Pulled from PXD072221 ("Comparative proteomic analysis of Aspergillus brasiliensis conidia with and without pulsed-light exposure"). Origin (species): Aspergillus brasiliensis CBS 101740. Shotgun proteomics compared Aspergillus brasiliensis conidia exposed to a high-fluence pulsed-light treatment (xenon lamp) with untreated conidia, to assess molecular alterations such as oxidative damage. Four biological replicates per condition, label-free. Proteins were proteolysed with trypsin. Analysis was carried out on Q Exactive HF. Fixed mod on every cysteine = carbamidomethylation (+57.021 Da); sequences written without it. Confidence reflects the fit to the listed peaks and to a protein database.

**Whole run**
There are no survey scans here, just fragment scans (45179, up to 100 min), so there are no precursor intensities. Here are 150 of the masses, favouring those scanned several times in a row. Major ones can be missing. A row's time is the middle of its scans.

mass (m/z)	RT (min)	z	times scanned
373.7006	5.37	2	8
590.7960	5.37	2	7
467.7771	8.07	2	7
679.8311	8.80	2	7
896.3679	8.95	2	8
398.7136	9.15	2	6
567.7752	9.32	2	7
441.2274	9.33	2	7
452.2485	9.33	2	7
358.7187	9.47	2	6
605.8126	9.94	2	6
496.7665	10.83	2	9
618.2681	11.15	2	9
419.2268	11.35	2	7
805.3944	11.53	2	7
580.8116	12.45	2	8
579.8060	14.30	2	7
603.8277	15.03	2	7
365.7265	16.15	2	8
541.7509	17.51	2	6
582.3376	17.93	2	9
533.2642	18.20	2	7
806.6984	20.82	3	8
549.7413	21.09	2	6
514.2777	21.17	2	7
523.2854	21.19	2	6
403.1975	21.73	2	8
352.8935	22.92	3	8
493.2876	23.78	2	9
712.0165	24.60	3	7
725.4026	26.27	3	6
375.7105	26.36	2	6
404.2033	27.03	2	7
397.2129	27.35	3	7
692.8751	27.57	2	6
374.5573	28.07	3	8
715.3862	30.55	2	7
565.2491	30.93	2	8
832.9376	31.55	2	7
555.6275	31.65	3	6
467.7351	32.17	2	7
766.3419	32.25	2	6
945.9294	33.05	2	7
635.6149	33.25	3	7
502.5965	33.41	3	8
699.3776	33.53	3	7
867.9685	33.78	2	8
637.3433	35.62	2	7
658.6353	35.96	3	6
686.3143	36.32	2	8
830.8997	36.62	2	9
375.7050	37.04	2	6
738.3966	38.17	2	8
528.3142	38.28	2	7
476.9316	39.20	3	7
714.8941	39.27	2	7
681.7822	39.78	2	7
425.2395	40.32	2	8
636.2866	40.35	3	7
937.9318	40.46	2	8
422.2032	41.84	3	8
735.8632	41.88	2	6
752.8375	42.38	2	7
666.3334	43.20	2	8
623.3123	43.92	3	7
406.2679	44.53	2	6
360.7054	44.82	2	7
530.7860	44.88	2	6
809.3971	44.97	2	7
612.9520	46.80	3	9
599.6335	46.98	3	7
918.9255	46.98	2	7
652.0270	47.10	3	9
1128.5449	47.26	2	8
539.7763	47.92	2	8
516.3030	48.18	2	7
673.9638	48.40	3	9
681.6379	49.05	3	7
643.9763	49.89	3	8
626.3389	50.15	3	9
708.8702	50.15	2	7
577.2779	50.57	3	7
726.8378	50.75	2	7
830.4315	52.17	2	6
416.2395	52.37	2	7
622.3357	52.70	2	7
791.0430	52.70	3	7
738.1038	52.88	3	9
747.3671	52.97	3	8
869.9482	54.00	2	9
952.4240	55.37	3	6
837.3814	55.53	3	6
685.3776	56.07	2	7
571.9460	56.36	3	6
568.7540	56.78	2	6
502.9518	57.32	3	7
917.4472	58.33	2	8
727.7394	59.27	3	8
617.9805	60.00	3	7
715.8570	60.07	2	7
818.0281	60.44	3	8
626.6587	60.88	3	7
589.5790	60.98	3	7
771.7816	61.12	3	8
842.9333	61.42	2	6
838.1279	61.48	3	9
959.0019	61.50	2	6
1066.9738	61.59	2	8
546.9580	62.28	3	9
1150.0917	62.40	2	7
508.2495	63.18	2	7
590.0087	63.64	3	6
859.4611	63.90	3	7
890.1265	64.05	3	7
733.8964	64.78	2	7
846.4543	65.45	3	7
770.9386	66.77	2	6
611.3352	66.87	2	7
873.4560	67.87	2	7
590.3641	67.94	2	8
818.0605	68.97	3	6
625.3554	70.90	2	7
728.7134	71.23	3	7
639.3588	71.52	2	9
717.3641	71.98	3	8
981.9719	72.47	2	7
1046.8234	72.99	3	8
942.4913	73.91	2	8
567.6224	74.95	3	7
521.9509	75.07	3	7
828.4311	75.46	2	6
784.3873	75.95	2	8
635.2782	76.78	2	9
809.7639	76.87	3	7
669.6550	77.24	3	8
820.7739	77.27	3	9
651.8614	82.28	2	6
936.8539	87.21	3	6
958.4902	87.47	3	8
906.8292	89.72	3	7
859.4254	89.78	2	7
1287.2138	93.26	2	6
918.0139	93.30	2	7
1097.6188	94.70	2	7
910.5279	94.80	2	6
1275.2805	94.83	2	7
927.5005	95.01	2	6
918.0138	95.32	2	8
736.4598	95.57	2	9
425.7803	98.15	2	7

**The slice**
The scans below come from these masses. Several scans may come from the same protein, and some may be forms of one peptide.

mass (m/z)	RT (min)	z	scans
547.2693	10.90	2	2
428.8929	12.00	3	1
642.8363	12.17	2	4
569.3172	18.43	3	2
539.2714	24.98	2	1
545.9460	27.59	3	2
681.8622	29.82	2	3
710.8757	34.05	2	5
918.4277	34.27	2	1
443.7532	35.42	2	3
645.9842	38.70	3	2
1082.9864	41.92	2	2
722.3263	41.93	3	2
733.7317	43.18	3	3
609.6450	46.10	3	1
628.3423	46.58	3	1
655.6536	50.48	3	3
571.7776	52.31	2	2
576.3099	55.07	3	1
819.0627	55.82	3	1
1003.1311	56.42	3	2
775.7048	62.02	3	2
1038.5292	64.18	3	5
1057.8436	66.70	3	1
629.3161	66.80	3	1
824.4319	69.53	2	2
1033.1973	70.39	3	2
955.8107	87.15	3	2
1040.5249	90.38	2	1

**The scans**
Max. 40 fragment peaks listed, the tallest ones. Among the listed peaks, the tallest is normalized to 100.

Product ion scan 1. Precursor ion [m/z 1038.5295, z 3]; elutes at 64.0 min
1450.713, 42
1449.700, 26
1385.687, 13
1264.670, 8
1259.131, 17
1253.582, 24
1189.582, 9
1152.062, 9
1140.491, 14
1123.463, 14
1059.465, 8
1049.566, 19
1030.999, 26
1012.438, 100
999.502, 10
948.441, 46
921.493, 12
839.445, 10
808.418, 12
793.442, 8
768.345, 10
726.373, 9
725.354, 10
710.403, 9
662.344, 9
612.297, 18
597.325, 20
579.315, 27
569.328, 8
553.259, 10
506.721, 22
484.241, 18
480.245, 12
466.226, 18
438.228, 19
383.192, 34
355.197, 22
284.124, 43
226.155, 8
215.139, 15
Labelled peaks:
215.14 b2
226.16 int PK
284.12 int PDA
355.20 int EPK
383.19 int PDAV
438.23 y4
480.25 b5-H2O
484.24 int EPKE
506.72 y9^2
553.26 y5
569.33 a6
579.32 b6-H2O
597.33 b6
612.30 int PKEEQ
725.35 y13^2
768.35 y7
793.44 b8-H2O
948.44 y9-CH4SO
1012.44 y9
1031.00 y18^2
1123.46 y10-NH3
1140.49 y10
1152.06 y20^2
1189.58 y11-CH4SO
1253.58 y11
1259.13 y22^2
1449.70 y13
1450.71 y13 iso1
Best candidate: TLPDAVTIIEPKEEQPVLQPM[Oxidation]SQDYGAK
Assignment confidence: 0.90
Other contenders: -
Source protein: 40S ribosomal protein S3 (ASPBRDRAFT_155391, A0A1L9UFR2)

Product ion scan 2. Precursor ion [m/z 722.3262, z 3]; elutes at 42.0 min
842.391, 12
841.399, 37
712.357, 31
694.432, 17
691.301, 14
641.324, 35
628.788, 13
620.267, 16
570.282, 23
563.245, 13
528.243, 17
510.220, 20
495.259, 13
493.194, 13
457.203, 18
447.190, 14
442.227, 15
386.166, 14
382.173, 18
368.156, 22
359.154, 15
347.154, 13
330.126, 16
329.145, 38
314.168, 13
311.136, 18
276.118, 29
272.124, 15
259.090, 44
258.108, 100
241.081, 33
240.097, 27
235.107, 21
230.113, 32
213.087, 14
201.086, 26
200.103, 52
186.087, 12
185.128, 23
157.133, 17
Labelled peaks:
157.13 a2
185.13 b2
186.09 int GAG
200.10 int QA
201.09 int AE
230.11 int TQ
235.11 int AY
258.11 y2-H2O
259.09 y2-NH3
272.12 int AAE
276.12 y2
314.17 b3
329.15 y3-H2O
330.13 y3-NH3
347.15 y3
359.15 int ETQ
368.16 int EQQ-H2O
386.17 int EQQ
442.23 b4
457.20 int AEQQ
493.19 y4-NH3
510.22 y4
563.25 y5-H2O
570.28 b5
641.32 b6
712.36 b7
841.40 b8
Best candidate: LAEQQAAETQEGAGAEAYAQE
Assignment confidence: 0.99
Other contenders: -
Source protein: 40S ribosomal protein S3 (ASPBRDRAFT_155391, A0A1L9UFR2)

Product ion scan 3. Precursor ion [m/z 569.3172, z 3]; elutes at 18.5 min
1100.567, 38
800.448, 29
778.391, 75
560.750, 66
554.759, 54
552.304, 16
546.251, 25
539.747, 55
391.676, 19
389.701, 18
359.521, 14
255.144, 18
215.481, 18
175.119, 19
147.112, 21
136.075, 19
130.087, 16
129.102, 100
Labelled peaks:
129.10 y1-H2O
130.09 y1-NH3
136.08 immonium Y
147.11 y1
389.70 y6^2
552.30 y4
778.39 y6
800.45 b7
Best candidate: KSKVDELKPEYIEK
Assignment confidence: 0.90
Other contenders: -
Source protein: Uncharacterized protein (ASPBRDRAFT_39823, A0A1L9USF9)

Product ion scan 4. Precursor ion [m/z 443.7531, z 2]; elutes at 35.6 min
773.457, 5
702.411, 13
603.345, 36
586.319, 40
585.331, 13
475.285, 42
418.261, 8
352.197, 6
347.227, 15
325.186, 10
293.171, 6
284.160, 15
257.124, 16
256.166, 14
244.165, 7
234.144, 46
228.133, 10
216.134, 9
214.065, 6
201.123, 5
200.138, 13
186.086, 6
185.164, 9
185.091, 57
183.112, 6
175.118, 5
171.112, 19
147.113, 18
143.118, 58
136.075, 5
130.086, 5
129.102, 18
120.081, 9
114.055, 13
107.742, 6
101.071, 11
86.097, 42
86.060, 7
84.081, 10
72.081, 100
Labelled peaks:
72.08 immonium V
84.08 immonium K-NH3
86.06 a1
86.10 immonium L/I
101.07 immonium Q
114.06 b1
129.10 y1-H2O
130.09 y1-NH3
143.12 int AV-CO
147.11 y1
171.11 int AV
185.09 b2
186.09 int QG
200.14 int VQ-CO
201.12 y4-NH3^2
216.13 y2-H2O
228.13 int VQ
234.14 y2
256.17 a3
257.12 int QGA
284.16 b3
293.17 y6-H2O^2
347.23 y3
418.26 y4
475.29 y5
585.33 y6-H2O
586.32 y6-NH3
603.35 y6
702.41 y7
773.46 y8
Best candidate: [Acetyl]-AAVQGAISK
Assignment confidence: 0.99
Other contenders: -
Source protein: 40S ribosomal protein S3 (ASPBRDRAFT_155391, A0A1L9UFR2)

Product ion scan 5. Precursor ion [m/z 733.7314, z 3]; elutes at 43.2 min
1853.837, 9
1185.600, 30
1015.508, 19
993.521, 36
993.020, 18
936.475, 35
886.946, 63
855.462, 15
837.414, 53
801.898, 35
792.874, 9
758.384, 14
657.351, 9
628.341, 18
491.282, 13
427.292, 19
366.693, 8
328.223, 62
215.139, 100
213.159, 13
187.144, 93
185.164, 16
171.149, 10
Labelled peaks:
185.16 int LV-CO
187.14 a2
213.16 int LV
215.14 b2
328.22 b3
427.29 b4
491.28 y5
628.34 y6
657.35 y13^2
758.38 y15^2
801.90 y16^2
837.41 y17^2
855.46 y9
886.95 y18^2
936.48 y19^2
993.02 y20^2
993.52 y20^2 iso1
1015.51 y10
1185.60 y12
Best candidate: TLLVVASSDKGLCGGIHSGLSK
Assignment confidence: 0.99
Other contenders: -
Source protein: ATP synthase subunit gamma (ASPBRDRAFT_52976, A0A1L9UTK2)

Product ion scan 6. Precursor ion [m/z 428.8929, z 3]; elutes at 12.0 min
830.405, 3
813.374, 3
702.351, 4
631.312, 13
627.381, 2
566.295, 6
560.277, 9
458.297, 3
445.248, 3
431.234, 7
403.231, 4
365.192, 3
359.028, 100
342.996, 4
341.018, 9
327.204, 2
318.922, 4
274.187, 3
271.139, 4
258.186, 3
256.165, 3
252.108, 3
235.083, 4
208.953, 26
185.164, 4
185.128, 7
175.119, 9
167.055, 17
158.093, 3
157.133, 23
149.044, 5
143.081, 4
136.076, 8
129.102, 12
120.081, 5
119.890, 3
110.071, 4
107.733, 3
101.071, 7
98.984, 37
Labelled peaks:
101.07 immonium Q
157.13 a2
158.09 y1-NH3
175.12 y1
185.13 b2
256.17 b3
271.14 int AAQ
327.20 b4
431.23 y3
560.28 y4
566.30 b6-NH3
631.31 y5
702.35 y6
830.41 y7
Best candidate: AIAAQQAAEQQR
Assignment confidence: 0.99
Other contenders: -
Source protein: 40S ribosomal protein S3 (ASPBRDRAFT_155391, A0A1L9UFR2)

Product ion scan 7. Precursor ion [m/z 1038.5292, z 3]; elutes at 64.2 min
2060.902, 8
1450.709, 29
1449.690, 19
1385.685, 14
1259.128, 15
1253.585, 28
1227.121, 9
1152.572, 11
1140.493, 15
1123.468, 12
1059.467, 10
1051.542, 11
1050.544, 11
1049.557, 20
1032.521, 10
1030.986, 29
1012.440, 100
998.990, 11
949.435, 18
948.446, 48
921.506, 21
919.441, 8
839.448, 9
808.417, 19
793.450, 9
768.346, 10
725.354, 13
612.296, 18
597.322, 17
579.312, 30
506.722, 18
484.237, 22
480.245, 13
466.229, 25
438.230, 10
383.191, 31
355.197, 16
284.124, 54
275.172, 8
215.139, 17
Same precursor as scan 1 and at about the same time. Recurring here: scan 1's y9, y9^2, y10, y11, y13, y13^2, y18^2 and y22^2.
Labelled peaks:
215.14 b2
275.17 y3
284.12 int PDA
355.20 int EPK
383.19 int PDAV
438.23 y4
480.25 b5-H2O
484.24 int EPKE
506.72 y9^2
579.31 b6-H2O
597.32 b6
612.30 int PKEEQ
725.35 y13^2
768.35 y7
793.45 b8-H2O
1012.44 y9
1030.99 y18^2
1032.52 parent-H2O^3
1123.47 y10-NH3
1140.49 y10
1227.12 y22-CH4SO^2
1253.59 y11
1259.13 y22^2
1449.69 y13
Best candidate: TLPDAVTIIEPKEEQPVLQPM[Oxidation]SQDYGAK
Assignment confidence: 0.90
Other contenders: -
Source protein: 40S ribosomal protein S3 (ASPBRDRAFT_155391, A0A1L9UFR2)

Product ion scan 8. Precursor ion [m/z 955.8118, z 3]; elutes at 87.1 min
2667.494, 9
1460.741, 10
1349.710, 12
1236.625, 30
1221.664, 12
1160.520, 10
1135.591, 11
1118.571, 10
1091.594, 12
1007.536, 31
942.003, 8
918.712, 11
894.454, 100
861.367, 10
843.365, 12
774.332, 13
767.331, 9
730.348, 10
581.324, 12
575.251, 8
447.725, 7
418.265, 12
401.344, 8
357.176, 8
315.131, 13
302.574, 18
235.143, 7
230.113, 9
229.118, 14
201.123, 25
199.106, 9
Labelled peaks:
199.11 int PT
201.12 a2
229.12 b2
230.11 int TQ
357.18 int DQI
418.27 y4
447.73 y8^2
581.32 y5
894.45 y8
1007.54 y9
1118.57 y10-NH3
1135.59 y10
1236.63 y11
1349.71 y12
1460.74 y13-NH3
Best candidate: DIPTFNDAQSIADQITQLPTDYASIK
Assignment confidence: 0.90
Other contenders: -
Source protein: ATP synthase subunit gamma (ASPBRDRAFT_52976, A0A1L9UTK2)

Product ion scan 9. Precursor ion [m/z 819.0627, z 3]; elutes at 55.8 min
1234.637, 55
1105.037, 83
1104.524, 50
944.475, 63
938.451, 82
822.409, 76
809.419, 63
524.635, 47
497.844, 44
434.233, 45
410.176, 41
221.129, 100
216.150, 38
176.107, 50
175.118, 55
Labelled peaks:
175.12 y1
221.13 a2
410.18 int HSGQ
434.23 y4
809.42 y7
822.41 y15^2
938.45 y8
944.48 y17^2
1234.64 y11
Best candidate: FTDGFMIHSGQPAKEFIDSATR
Assignment confidence: 0.90
Other contenders: -
Source protein: 40S ribosomal protein S3 (ASPBRDRAFT_155391, A0A1L9UFR2)

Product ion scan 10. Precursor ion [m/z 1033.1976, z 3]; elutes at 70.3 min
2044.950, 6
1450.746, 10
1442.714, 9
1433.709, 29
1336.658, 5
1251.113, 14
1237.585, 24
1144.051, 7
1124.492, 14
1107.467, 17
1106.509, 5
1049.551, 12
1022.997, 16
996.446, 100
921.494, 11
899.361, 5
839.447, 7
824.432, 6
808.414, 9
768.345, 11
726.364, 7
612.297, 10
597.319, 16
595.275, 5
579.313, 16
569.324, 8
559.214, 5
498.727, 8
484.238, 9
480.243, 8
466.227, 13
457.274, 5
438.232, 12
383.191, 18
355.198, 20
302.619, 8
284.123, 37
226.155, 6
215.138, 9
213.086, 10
Relative to scan 7, this peptide measures about 15.99 Da lighter. Shared peaks include that scan's b2, b6, y4 and y7. Moved by the same mass, divided by the ion's charge: that scan's y9 to 996.45, y9^2 to 498.73, y10 to 1124.49, y11 to 1237.59, y13 to 1433.71.
Labelled peaks:
213.09 int PD
215.14 b2
226.16 int PK
284.12 int PDA
355.20 int EPK
383.19 int PDAV
438.23 y4
480.24 b5-H2O
484.24 int EPKE
498.73 y9^2
559.21 int PMSQD
569.32 a6
579.31 b6-H2O
597.32 b6
612.30 int PKEEQ
768.35 y7
824.43 b15-NH3^2
996.45 y9
1023.00 y18^2
1106.51 y10-H2O
1107.47 y10-NH3
1124.49 y10
1144.05 y20^2
1237.59 y11
1251.11 y22^2
1336.66 y12
1433.71 y13
2044.95 y18
Best candidate: TLPDAVTIIEPKEEQPVLQPMSQDYGAK
Assignment confidence: 0.90
Other contenders: -
Source protein: 40S ribosomal protein S3 (ASPBRDRAFT_155391, A0A1L9UFR2)

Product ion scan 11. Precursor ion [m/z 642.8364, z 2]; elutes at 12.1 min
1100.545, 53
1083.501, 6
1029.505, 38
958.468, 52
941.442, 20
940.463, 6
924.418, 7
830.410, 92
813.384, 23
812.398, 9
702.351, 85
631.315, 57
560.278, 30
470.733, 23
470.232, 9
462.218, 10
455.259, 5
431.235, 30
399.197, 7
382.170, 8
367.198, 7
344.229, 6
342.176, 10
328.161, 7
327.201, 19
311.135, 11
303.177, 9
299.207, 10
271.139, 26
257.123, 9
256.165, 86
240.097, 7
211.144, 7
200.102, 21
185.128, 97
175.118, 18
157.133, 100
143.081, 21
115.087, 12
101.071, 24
The same neutral mass as scan 6, in a different charge state and at about the same time. Recurring here: that scan's b3, b4, y1, y3, y4, y5, y6 and y7.
Labelled peaks:
101.07 immonium Q
115.09 int AA-CO
143.08 int AA
157.13 a2
175.12 y1
185.13 b2
200.10 int AQ
256.17 b3
257.12 int QQ
271.14 int AAQ
299.21 a4
303.18 y2
327.20 b4
328.16 int AQQ
399.20 int AAQQ
431.24 y3
455.26 b5
470.73 y8-H2O^2
560.28 y4
631.32 y5
702.35 y6
812.40 y7-H2O
813.38 y7-NH3
830.41 y7
940.46 y8-H2O
941.44 y8-NH3
958.47 y8
1029.51 y9
1100.55 y10
Best candidate: AIAAQQAAEQQR
Assignment confidence: 0.99
Other contenders: -
Source protein: 40S ribosomal protein S3 (ASPBRDRAFT_155391, A0A1L9UFR2)

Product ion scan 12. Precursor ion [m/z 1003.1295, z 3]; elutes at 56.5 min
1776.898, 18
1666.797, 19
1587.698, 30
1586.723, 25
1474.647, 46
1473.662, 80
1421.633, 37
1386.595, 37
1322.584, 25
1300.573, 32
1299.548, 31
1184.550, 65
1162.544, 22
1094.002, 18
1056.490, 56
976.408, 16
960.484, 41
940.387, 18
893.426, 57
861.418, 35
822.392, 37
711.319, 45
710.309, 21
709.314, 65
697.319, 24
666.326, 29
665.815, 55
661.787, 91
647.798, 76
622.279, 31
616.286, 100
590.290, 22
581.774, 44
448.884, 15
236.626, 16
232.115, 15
Labelled peaks:
581.77 b11^2
622.28 y5
661.79 b12^2
709.31 y6
711.32 b13^2
822.39 y7
861.42 b8
893.43 y8
960.48 b9
1056.49 y9
1162.54 b11
1184.55 y11
1322.58 b12
1386.60 y13
1421.63 b13
1473.66 y14
1586.72 y15
Best candidate: SLEGHSHIVSDCVISSDGAYALSSSWDK
Assignment confidence: 0.90
Other contenders: -
Source protein: Uncharacterized protein (ASPBRDRAFT_39823, A0A1L9USF9)

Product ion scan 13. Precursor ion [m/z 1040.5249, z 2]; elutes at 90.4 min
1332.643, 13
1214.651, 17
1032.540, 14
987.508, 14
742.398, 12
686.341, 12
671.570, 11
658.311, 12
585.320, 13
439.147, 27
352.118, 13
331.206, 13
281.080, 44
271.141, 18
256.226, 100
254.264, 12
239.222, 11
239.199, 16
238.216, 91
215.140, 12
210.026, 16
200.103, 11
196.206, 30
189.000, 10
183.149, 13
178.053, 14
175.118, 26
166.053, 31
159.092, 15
Labelled peaks:
166.05 y1
200.10 b2
271.14 b3
281.08 y2
352.12 y3
439.15 y4
Best candidate: QAAITGELVEIITGATASADM[Oxidation] at M+2
Assignment confidence: 0.90
Other contenders: -
Source protein: ATP synthase subunit gamma (ASPBRDRAFT_52976, A0A1L9UTK2)

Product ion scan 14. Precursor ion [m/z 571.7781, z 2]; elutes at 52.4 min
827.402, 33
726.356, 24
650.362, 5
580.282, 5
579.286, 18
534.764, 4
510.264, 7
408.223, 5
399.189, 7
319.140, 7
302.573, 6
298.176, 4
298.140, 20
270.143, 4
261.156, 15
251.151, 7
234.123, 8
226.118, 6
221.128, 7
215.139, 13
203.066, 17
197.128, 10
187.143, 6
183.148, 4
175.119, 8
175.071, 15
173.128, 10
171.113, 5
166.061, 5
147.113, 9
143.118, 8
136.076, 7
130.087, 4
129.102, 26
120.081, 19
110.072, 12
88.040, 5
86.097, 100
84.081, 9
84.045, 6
Labelled peaks:
84.08 immonium K-NH3
86.10 immonium L/I
88.04 a1
120.08 immonium F
129.10 y1-H2O
130.09 y1-NH3
147.11 y1
175.07 a2
187.14 int LT-CO
197.13 int LT-H2O
203.07 b2
215.14 int LT
261.16 y2
298.14 b3-H2O
319.14 int FGN
399.19 b4-H2O
408.22 y3
579.29 y5
726.36 y6
827.40 y7
Best candidate: DSLTFGNFNK
Assignment confidence: 0.99
Other contenders: -
Source protein: Peptidase S8/S53 domain-containing protein (ASPBRDRAFT_54314, A0A1L9ULD7)

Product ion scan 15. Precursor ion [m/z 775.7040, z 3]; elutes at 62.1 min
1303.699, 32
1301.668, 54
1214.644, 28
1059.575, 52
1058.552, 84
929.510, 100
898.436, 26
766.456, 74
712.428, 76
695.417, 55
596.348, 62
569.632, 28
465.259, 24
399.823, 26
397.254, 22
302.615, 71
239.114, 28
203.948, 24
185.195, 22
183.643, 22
Labelled peaks:
397.25 y3
465.26 y8^2
596.35 y5
695.42 y6
766.46 y7
929.51 y8
1058.55 y9
1214.64 y11
1301.67 y12
Best candidate: SSGSGTM[Oxidation]SDVVSGVEYAVQAHIK
Assignment confidence: 0.90
Other contenders: -
Source protein: Peptidase S8/S53 domain-containing protein (ASPBRDRAFT_54314, A0A1L9ULD7)

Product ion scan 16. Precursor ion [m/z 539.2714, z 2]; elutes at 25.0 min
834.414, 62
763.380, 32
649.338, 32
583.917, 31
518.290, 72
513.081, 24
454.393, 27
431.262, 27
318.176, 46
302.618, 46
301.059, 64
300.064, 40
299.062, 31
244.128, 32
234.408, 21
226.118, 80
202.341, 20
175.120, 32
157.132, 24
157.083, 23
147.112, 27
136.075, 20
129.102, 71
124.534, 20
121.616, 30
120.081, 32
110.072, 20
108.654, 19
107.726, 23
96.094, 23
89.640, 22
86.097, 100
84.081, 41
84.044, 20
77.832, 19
Labelled peaks:
84.08 immonium K-NH3
86.10 immonium L/I
129.10 y1-H2O
147.11 y1
226.12 b3-H2O
244.13 b3
318.18 y4
431.26 y5
518.29 y6
649.34 y7
763.38 y8
834.41 y9
Best candidate: GSVANMSLGGGK
Assignment confidence: 0.99
Other contenders: -
Source protein: Peptidase S8/S53 domain-containing protein (ASPBRDRAFT_54314, A0A1L9ULD7)

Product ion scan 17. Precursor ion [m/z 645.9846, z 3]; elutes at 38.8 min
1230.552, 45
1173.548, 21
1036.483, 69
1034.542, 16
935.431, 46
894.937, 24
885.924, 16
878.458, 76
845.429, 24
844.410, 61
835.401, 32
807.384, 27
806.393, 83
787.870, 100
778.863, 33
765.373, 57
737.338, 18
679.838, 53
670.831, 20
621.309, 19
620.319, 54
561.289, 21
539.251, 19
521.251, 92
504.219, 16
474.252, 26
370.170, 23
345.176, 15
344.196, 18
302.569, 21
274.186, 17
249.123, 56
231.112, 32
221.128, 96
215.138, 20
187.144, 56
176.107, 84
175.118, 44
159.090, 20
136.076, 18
Labelled peaks:
159.09 immonium W
175.12 y1
187.14 int TI-CO
215.14 int TI
221.13 a2
231.11 b2-H2O
249.12 b2
274.19 y2
344.20 b3-H2O
345.18 b6-NH3^2
504.22 y4-NH3
521.25 y4
620.32 y5
670.83 y11-H2O^2
679.84 y11^2
737.34 y12^2
778.86 y13-H2O^2
787.87 y13^2
806.39 y6
835.40 y14-H2O^2
844.41 y14^2
885.92 y15-H2O^2
894.94 y15^2
935.43 y7
1036.48 y8
1173.55 y9
1230.55 y10
Best candidate: FTITDKGHTEWVSCVR
Assignment confidence: 0.99
Other contenders: -
Source protein: Uncharacterized protein (ASPBRDRAFT_39823, A0A1L9USF9)

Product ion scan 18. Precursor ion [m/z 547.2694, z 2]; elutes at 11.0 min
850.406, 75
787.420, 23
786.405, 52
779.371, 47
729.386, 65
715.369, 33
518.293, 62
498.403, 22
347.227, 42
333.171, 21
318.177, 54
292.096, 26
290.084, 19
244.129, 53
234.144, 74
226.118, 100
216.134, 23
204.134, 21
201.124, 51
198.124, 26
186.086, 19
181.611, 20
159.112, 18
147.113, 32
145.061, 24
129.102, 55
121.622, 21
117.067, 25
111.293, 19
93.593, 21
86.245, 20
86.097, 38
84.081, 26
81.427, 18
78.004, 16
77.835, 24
Relative to scan 16, this peptide measures about 16.00 Da heavier. Shared peaks include scan 16's b3, y1, y4 and y6. Shifted by that mass: scan 16's y8 to 779.37, y9 to 850.41.
Labelled peaks:
84.08 immonium K-NH3
86.10 immonium L/I
117.07 a2
129.10 y1-H2O
145.06 b2
147.11 y1
186.09 int AN
201.12 int SL
204.13 y2
216.13 a3
226.12 b3-H2O
244.13 b3
318.18 y4
333.17 y7^2
518.29 y6
715.37 y8-CH4SO
779.37 y8
786.41 y9-CH4SO
850.41 y9
Best candidate: GSVANM[Oxidation]SLGGGK
Assignment confidence: 0.99
Other contenders: -
Source protein: Peptidase S8/S53 domain-containing protein (ASPBRDRAFT_54314, A0A1L9ULD7)

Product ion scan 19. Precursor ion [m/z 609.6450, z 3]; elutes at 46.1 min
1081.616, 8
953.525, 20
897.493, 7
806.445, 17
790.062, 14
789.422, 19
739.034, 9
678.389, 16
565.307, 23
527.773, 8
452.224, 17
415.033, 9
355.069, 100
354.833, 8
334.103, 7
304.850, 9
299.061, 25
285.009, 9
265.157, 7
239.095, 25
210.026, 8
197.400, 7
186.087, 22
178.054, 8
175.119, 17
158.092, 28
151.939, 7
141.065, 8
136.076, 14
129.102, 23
Labelled peaks:
136.08 immonium Y
158.09 a2
175.12 y1
186.09 b2
334.10 int GEM[Oxidation]
452.22 y3
565.31 y4
678.39 y5
789.42 y6-NH3
806.45 y6
953.53 y7
1081.62 y8
Best candidate: NAGEM[Oxidation]INKFQILYNR
Assignment confidence: 0.99
Other contenders: -
Source protein: ATP synthase subunit gamma (ASPBRDRAFT_52976, A0A1L9UTK2)

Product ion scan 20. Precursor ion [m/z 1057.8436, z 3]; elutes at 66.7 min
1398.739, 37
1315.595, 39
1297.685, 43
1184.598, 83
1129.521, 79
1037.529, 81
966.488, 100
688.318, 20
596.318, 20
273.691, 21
Labelled peaks:
966.49 y8
1037.53 y9
1129.52 b10
1184.60 y10
1297.69 y11
1315.60 b11
1398.74 y12
Best candidate: SREPECVSLAWSADGQTLFAGYTDNKIR
Assignment confidence: 0.90
Other contenders: -
Source protein: Uncharacterized protein (ASPBRDRAFT_39823, A0A1L9USF9)

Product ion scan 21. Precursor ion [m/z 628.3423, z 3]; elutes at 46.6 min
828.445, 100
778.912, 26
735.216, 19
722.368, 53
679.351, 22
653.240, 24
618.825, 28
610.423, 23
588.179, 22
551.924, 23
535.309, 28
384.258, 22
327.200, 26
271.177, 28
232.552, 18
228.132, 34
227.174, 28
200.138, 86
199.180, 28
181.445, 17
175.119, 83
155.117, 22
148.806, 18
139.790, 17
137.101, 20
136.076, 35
Labelled peaks:
136.08 immonium Y
175.12 y1
200.14 a2
228.13 b2
327.20 b3
535.31 y4
722.37 y13^2
778.91 y14^2
828.45 y15^2
Best candidate: NIVLSGGSTLYKDFGRR
Assignment confidence: 0.90
Other contenders: -
Source protein: Actin (ASPBRDRAFT_44667, A0A1L9UFP9)

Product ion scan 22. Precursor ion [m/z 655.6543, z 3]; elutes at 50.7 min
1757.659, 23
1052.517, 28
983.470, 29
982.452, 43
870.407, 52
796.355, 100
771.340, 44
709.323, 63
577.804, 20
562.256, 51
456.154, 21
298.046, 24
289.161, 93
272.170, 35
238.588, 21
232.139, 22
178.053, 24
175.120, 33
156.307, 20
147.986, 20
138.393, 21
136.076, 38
Labelled peaks:
175.12 y1
289.16 y2
562.26 y5
709.32 y6
771.34 b7
796.36 y7
870.41 b8
982.45 y9
1052.52 b10-H2O
Best candidate: FVGHTNDVLSVSFSADNR
Assignment confidence: 0.90
Other contenders: -
Source protein: Uncharacterized protein (ASPBRDRAFT_39823, A0A1L9USF9)

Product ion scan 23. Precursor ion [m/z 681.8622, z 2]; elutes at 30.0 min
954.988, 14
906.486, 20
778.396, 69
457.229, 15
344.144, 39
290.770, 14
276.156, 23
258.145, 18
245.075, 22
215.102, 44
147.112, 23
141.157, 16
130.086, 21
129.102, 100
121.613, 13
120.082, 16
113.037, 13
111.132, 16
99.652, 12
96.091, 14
Compared with scan 3, the neutral mass is about 343.22 Da lighter. Shared peaks include scan 3's y1 and y6. Moved by the same mass: that scan's b7 to 457.23 (b4 here).
Labelled peaks:
129.10 y1-H2O
130.09 y1-NH3
147.11 y1
215.10 b2
245.08 int DE
258.15 y2-H2O
276.16 y2
344.14 b3
457.23 b4
778.40 y6
906.49 y7
Best candidate: VDELKPEYIEK
Assignment confidence: 0.99
Other contenders: -
Source protein: Uncharacterized protein (ASPBRDRAFT_39823, A0A1L9USF9)

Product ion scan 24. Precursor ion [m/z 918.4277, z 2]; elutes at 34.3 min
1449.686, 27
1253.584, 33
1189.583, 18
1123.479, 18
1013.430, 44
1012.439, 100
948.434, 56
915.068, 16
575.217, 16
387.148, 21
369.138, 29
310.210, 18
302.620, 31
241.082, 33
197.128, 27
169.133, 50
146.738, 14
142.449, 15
Relative to scan 7, this peptide measures about 1277.72 Da lighter. Shared peaks include scan 7's y9, y11 and y13.
Labelled peaks:
169.13 int PV-CO
197.13 int PV
241.08 b2-H2O
310.21 int PVL
369.14 b3-H2O
387.15 b3
1012.44 y9
1123.48 y10-NH3
1189.58 y11-CH4SO
1253.58 y11
1449.69 y13
Best candidate: EEQPVLQPM[Oxidation]SQDYGAK
Assignment confidence: 0.60
Other contenders: something unlisted, 0.40
Source protein: 40S ribosomal protein S3 (ASPBRDRAFT_155391, A0A1L9UFR2), if the peptide is right

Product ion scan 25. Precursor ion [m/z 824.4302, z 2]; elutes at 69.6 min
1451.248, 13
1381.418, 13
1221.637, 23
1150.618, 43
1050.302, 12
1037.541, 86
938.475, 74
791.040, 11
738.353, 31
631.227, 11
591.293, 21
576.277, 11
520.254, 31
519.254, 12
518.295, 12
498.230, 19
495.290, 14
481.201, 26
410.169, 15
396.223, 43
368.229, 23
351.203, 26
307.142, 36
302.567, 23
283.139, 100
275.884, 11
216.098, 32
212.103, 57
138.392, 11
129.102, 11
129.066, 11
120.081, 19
Labelled peaks:
120.08 immonium F
129.10 y1-H2O
212.10 int NP
216.10 b2
283.14 int PNA
307.14 y2
396.22 int PNAI
410.17 b4-NH3
481.20 b5-NH3
495.29 int PNAIV
498.23 b5
520.25 y4
591.29 y5
738.35 y6
938.48 y8
1037.54 y9
1150.62 y10
Best candidate: TNPNAIVLSFANVCK
Assignment confidence: 0.99
Other contenders: -
Source protein: ATP synthase subunit gamma (ASPBRDRAFT_52976, A0A1L9UTK2)

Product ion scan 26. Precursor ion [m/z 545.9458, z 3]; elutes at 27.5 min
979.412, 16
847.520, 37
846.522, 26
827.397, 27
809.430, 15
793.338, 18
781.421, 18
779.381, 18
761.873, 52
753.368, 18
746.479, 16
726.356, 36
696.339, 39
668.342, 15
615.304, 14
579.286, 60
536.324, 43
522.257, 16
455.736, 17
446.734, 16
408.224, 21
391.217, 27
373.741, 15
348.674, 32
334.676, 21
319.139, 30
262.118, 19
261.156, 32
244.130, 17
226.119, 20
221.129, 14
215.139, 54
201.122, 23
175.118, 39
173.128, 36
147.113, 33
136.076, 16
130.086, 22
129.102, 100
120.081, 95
Compared with scan 14, this peptide measures about 493.27 Da heavier. Recurring here: scan 14's y1, y2, y3, y5, y6 and y7. Moved by the same mass: scan 14's b2 to 696.34 (b6 here).
Labelled peaks:
120.08 immonium F
129.10 y1-H2O
130.09 y1-NH3
147.11 y1
173.13 a2
201.12 b2
215.14 int LT
244.13 y2-NH3
261.16 y2
262.12 int NF
319.14 int FGN
348.67 b6^2
408.22 y3
446.73 b8-H2O^2
455.74 b8^2
579.29 y5
668.34 a6
696.34 b6
726.36 y6
753.37 y13-NH3^2
761.87 y13^2
809.43 b7
827.40 y7
Best candidate: ISHRDSLTFGNFNK
Assignment confidence: 0.99
Other contenders: -
Source protein: Peptidase S8/S53 domain-containing protein (ASPBRDRAFT_54314, A0A1L9ULD7)

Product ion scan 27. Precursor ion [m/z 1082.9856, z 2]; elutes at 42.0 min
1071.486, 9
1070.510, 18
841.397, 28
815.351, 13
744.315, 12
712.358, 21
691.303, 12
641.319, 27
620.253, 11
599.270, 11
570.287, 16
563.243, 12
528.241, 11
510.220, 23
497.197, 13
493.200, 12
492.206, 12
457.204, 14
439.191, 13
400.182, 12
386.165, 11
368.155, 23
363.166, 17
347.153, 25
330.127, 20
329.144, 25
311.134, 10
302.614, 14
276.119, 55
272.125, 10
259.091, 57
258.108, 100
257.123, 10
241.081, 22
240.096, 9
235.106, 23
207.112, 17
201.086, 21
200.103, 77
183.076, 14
The same neutral mass as scan 2, at another charge and at about the same time. The peaks in common include scan 2's b5, b6, b7, b8, y2, y3 and y4.
Labelled peaks:
183.08 int AE-H2O
200.10 int QA
201.09 int AE
207.11 int AY-CO
235.11 int AY
257.12 int QQ
258.11 y2-H2O
259.09 y2-NH3
272.13 int AAE
276.12 y2
329.14 y3-H2O
330.13 y3-NH3
347.15 y3
363.17 int YAQ
368.16 int EQQ-H2O
386.17 int EQQ
400.18 int QAAE
457.20 int AEQQ
492.21 y4-H2O
493.20 y4-NH3
510.22 y4
563.24 y5-H2O
570.29 b5
641.32 b6
712.36 b7
841.40 b8
1070.51 b10
Best candidate: LAEQQAAETQEGAGAEAYAQE
Assignment confidence: 0.90
Other contenders: -
Source protein: 40S ribosomal protein S3 (ASPBRDRAFT_155391, A0A1L9UFR2)

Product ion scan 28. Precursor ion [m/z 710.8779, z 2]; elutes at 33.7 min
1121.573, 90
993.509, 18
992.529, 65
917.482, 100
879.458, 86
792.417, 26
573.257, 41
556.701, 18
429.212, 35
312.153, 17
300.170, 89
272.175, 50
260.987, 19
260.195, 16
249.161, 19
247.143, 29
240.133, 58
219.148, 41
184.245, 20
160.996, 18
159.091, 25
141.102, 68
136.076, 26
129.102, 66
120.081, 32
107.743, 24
Labelled peaks:
129.10 y1-H2O
159.09 immonium W
272.18 a2
300.17 b2
429.21 b3
792.42 y7
879.46 y8
992.53 y9
1121.57 y10
Best candidate: LWELSTGETTRK
Assignment confidence: 0.90
Other contenders: -
Source protein: Uncharacterized protein (ASPBRDRAFT_39823, A0A1L9USF9)

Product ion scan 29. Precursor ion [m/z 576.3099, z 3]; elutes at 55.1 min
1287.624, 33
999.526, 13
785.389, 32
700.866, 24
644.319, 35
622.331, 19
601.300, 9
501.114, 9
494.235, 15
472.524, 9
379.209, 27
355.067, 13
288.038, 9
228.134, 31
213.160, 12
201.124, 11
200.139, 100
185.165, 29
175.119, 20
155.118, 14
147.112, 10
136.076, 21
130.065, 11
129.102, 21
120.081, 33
Compared with scan 21, the neutral mass is about 156.10 Da lighter. The peaks in common include scan 21's b2 and y1. Shifted by that mass, divided by the ion's charge: scan 21's y4 to 379.21 (y3 here), y13^2 to 644.32 (y12^2 here), y14^2 to 700.87 (y13^2 here).
Labelled peaks:
120.08 immonium F
136.08 immonium Y
175.12 y1
185.17 int IV-CO
200.14 a2
201.12 int LS
213.16 int IV
228.13 b2
379.21 y3
494.24 y4
622.33 y5
644.32 y12^2
700.87 y13^2
785.39 y6
999.53 y8
1287.62 y12
Best candidate: NIVLSGGSTLYKDFGR
Assignment confidence: 0.99
Other contenders: -
Source protein: Actin (ASPBRDRAFT_44667, A0A1L9UFP9)

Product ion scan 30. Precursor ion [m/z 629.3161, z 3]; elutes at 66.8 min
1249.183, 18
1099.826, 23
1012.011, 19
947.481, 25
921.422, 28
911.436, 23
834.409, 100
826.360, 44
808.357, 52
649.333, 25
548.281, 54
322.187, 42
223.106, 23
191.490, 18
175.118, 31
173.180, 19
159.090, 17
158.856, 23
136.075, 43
Labelled peaks:
159.09 immonium W
175.12 y1
322.19 y2
548.28 y4
649.33 y5
808.36 b8-H2O
826.36 b8
834.41 y7
947.48 y8
Best candidate: HGPWFGGSLLGQTPEFR
Assignment confidence: 0.90
Other contenders: -
Source protein: Actin (ASPBRDRAFT_44667, A0A1L9UFP9)

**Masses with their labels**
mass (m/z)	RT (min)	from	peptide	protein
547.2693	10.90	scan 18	GSVANM[Oxidation]SLGGGK	Peptidase S8/S53 domain-containing protein (A0A1L9ULD7)
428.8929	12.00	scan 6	AIAAQQAAEQQR	40S ribosomal protein S3 (A0A1L9UFR2)
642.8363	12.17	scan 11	AIAAQQAAEQQR	40S ribosomal protein S3 (A0A1L9UFR2)
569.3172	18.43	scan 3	KSKVDELKPEYIEK	Uncharacterized protein (A0A1L9USF9)
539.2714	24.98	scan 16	GSVANMSLGGGK	Peptidase S8/S53 domain-containing protein (A0A1L9ULD7)
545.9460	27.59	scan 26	ISHRDSLTFGNFNK	Peptidase S8/S53 domain-containing protein (A0A1L9ULD7)
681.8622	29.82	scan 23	VDELKPEYIEK	Uncharacterized protein (A0A1L9USF9)
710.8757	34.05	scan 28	LWELSTGETTRK	Uncharacterized protein (A0A1L9USF9)
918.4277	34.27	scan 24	EEQPVLQPM[Oxidation]SQDYGAK (uncertain)	40S ribosomal protein S3 (A0A1L9UFR2), if the peptide is right
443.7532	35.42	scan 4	[Acetyl]-AAVQGAISK	40S ribosomal protein S3 (A0A1L9UFR2)
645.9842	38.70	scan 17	FTITDKGHTEWVSCVR	Uncharacterized protein (A0A1L9USF9)
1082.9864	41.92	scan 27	LAEQQAAETQEGAGAEAYAQE	40S ribosomal protein S3 (A0A1L9UFR2)
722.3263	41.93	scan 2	LAEQQAAETQEGAGAEAYAQE	40S ribosomal protein S3 (A0A1L9UFR2)
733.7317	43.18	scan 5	TLLVVASSDKGLCGGIHSGLSK	ATP synthase subunit gamma (A0A1L9UTK2)
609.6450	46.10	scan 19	NAGEM[Oxidation]INKFQILYNR	ATP synthase subunit gamma (A0A1L9UTK2)
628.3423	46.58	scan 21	NIVLSGGSTLYKDFGRR	Actin (A0A1L9UFP9)
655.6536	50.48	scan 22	FVGHTNDVLSVSFSADNR	Uncharacterized protein (A0A1L9USF9)
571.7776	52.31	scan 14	DSLTFGNFNK	Peptidase S8/S53 domain-containing protein (A0A1L9ULD7)
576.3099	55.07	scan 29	NIVLSGGSTLYKDFGR	Actin (A0A1L9UFP9)
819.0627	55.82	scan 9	FTDGFMIHSGQPAKEFIDSATR	40S ribosomal protein S3 (A0A1L9UFR2)
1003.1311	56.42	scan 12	SLEGHSHIVSDCVISSDGAYALSSSWDK	Uncharacterized protein (A0A1L9USF9)
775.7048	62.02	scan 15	SSGSGTM[Oxidation]SDVVSGVEYAVQAHIK	Peptidase S8/S53 domain-containing protein (A0A1L9ULD7)
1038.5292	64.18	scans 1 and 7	TLPDAVTIIEPKEEQPVLQPM[Oxidation]SQDYGAK	40S ribosomal protein S3 (A0A1L9UFR2)
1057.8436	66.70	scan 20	SREPECVSLAWSADGQTLFAGYTDNKIR	Uncharacterized protein (A0A1L9USF9)
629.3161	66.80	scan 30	HGPWFGGSLLGQTPEFR	Actin (A0A1L9UFP9)
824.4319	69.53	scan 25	TNPNAIVLSFANVCK	ATP synthase subunit gamma (A0A1L9UTK2)
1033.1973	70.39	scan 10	TLPDAVTIIEPKEEQPVLQPMSQDYGAK	40S ribosomal protein S3 (A0A1L9UFR2)
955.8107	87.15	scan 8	DIPTFNDAQSIADQITQLPTDYASIK	ATP synthase subunit gamma (A0A1L9UTK2)
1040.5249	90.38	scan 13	QAAITGELVEIITGATASADM[Oxidation] at M+2	ATP synthase subunit gamma (A0A1L9UTK2)

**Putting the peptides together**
- Scans 1, 2, 4, 6, 7, 9, 10, 11 and 27: 5 peptides of 40S ribosomal protein S3 (ASPBRDRAFT_155391, A0A1L9UFR2). These scans cover residues 2-10, 155-176 and 206-266 of its 266 residues. Scan 24 may belong here too.
- Scans 3, 12, 17, 20, 22, 23 and 28: 7 peptides of Uncharacterized protein (ASPBRDRAFT_39823, A0A1L9USF9). These scans cover residues 58-85, 89-118, 140-155, 264-277 and 281-308 of its 316 residues.
- Scans 5, 8, 13, 19 and 25: 5 peptides of ATP synthase subunit gamma (ASPBRDRAFT_52976, A0A1L9UTK2). These scans cover residues 93-114, 142-182, 260-274 and 277-297 of its 297 residues.
- Scans 14, 15, 16, 18 and 26: 4 peptides of Peptidase S8/S53 domain-containing protein (ASPBRDRAFT_54314, A0A1L9ULD7). These scans cover residues 151-164, 242-264 and 279-290 of its 538 residues.
- Scans 21, 29 and 30: 3 peptides of Actin (ASPBRDRAFT_44667, A0A1L9UFP9). These scans cover residues 338-354 and 394-410 of its 439 residues.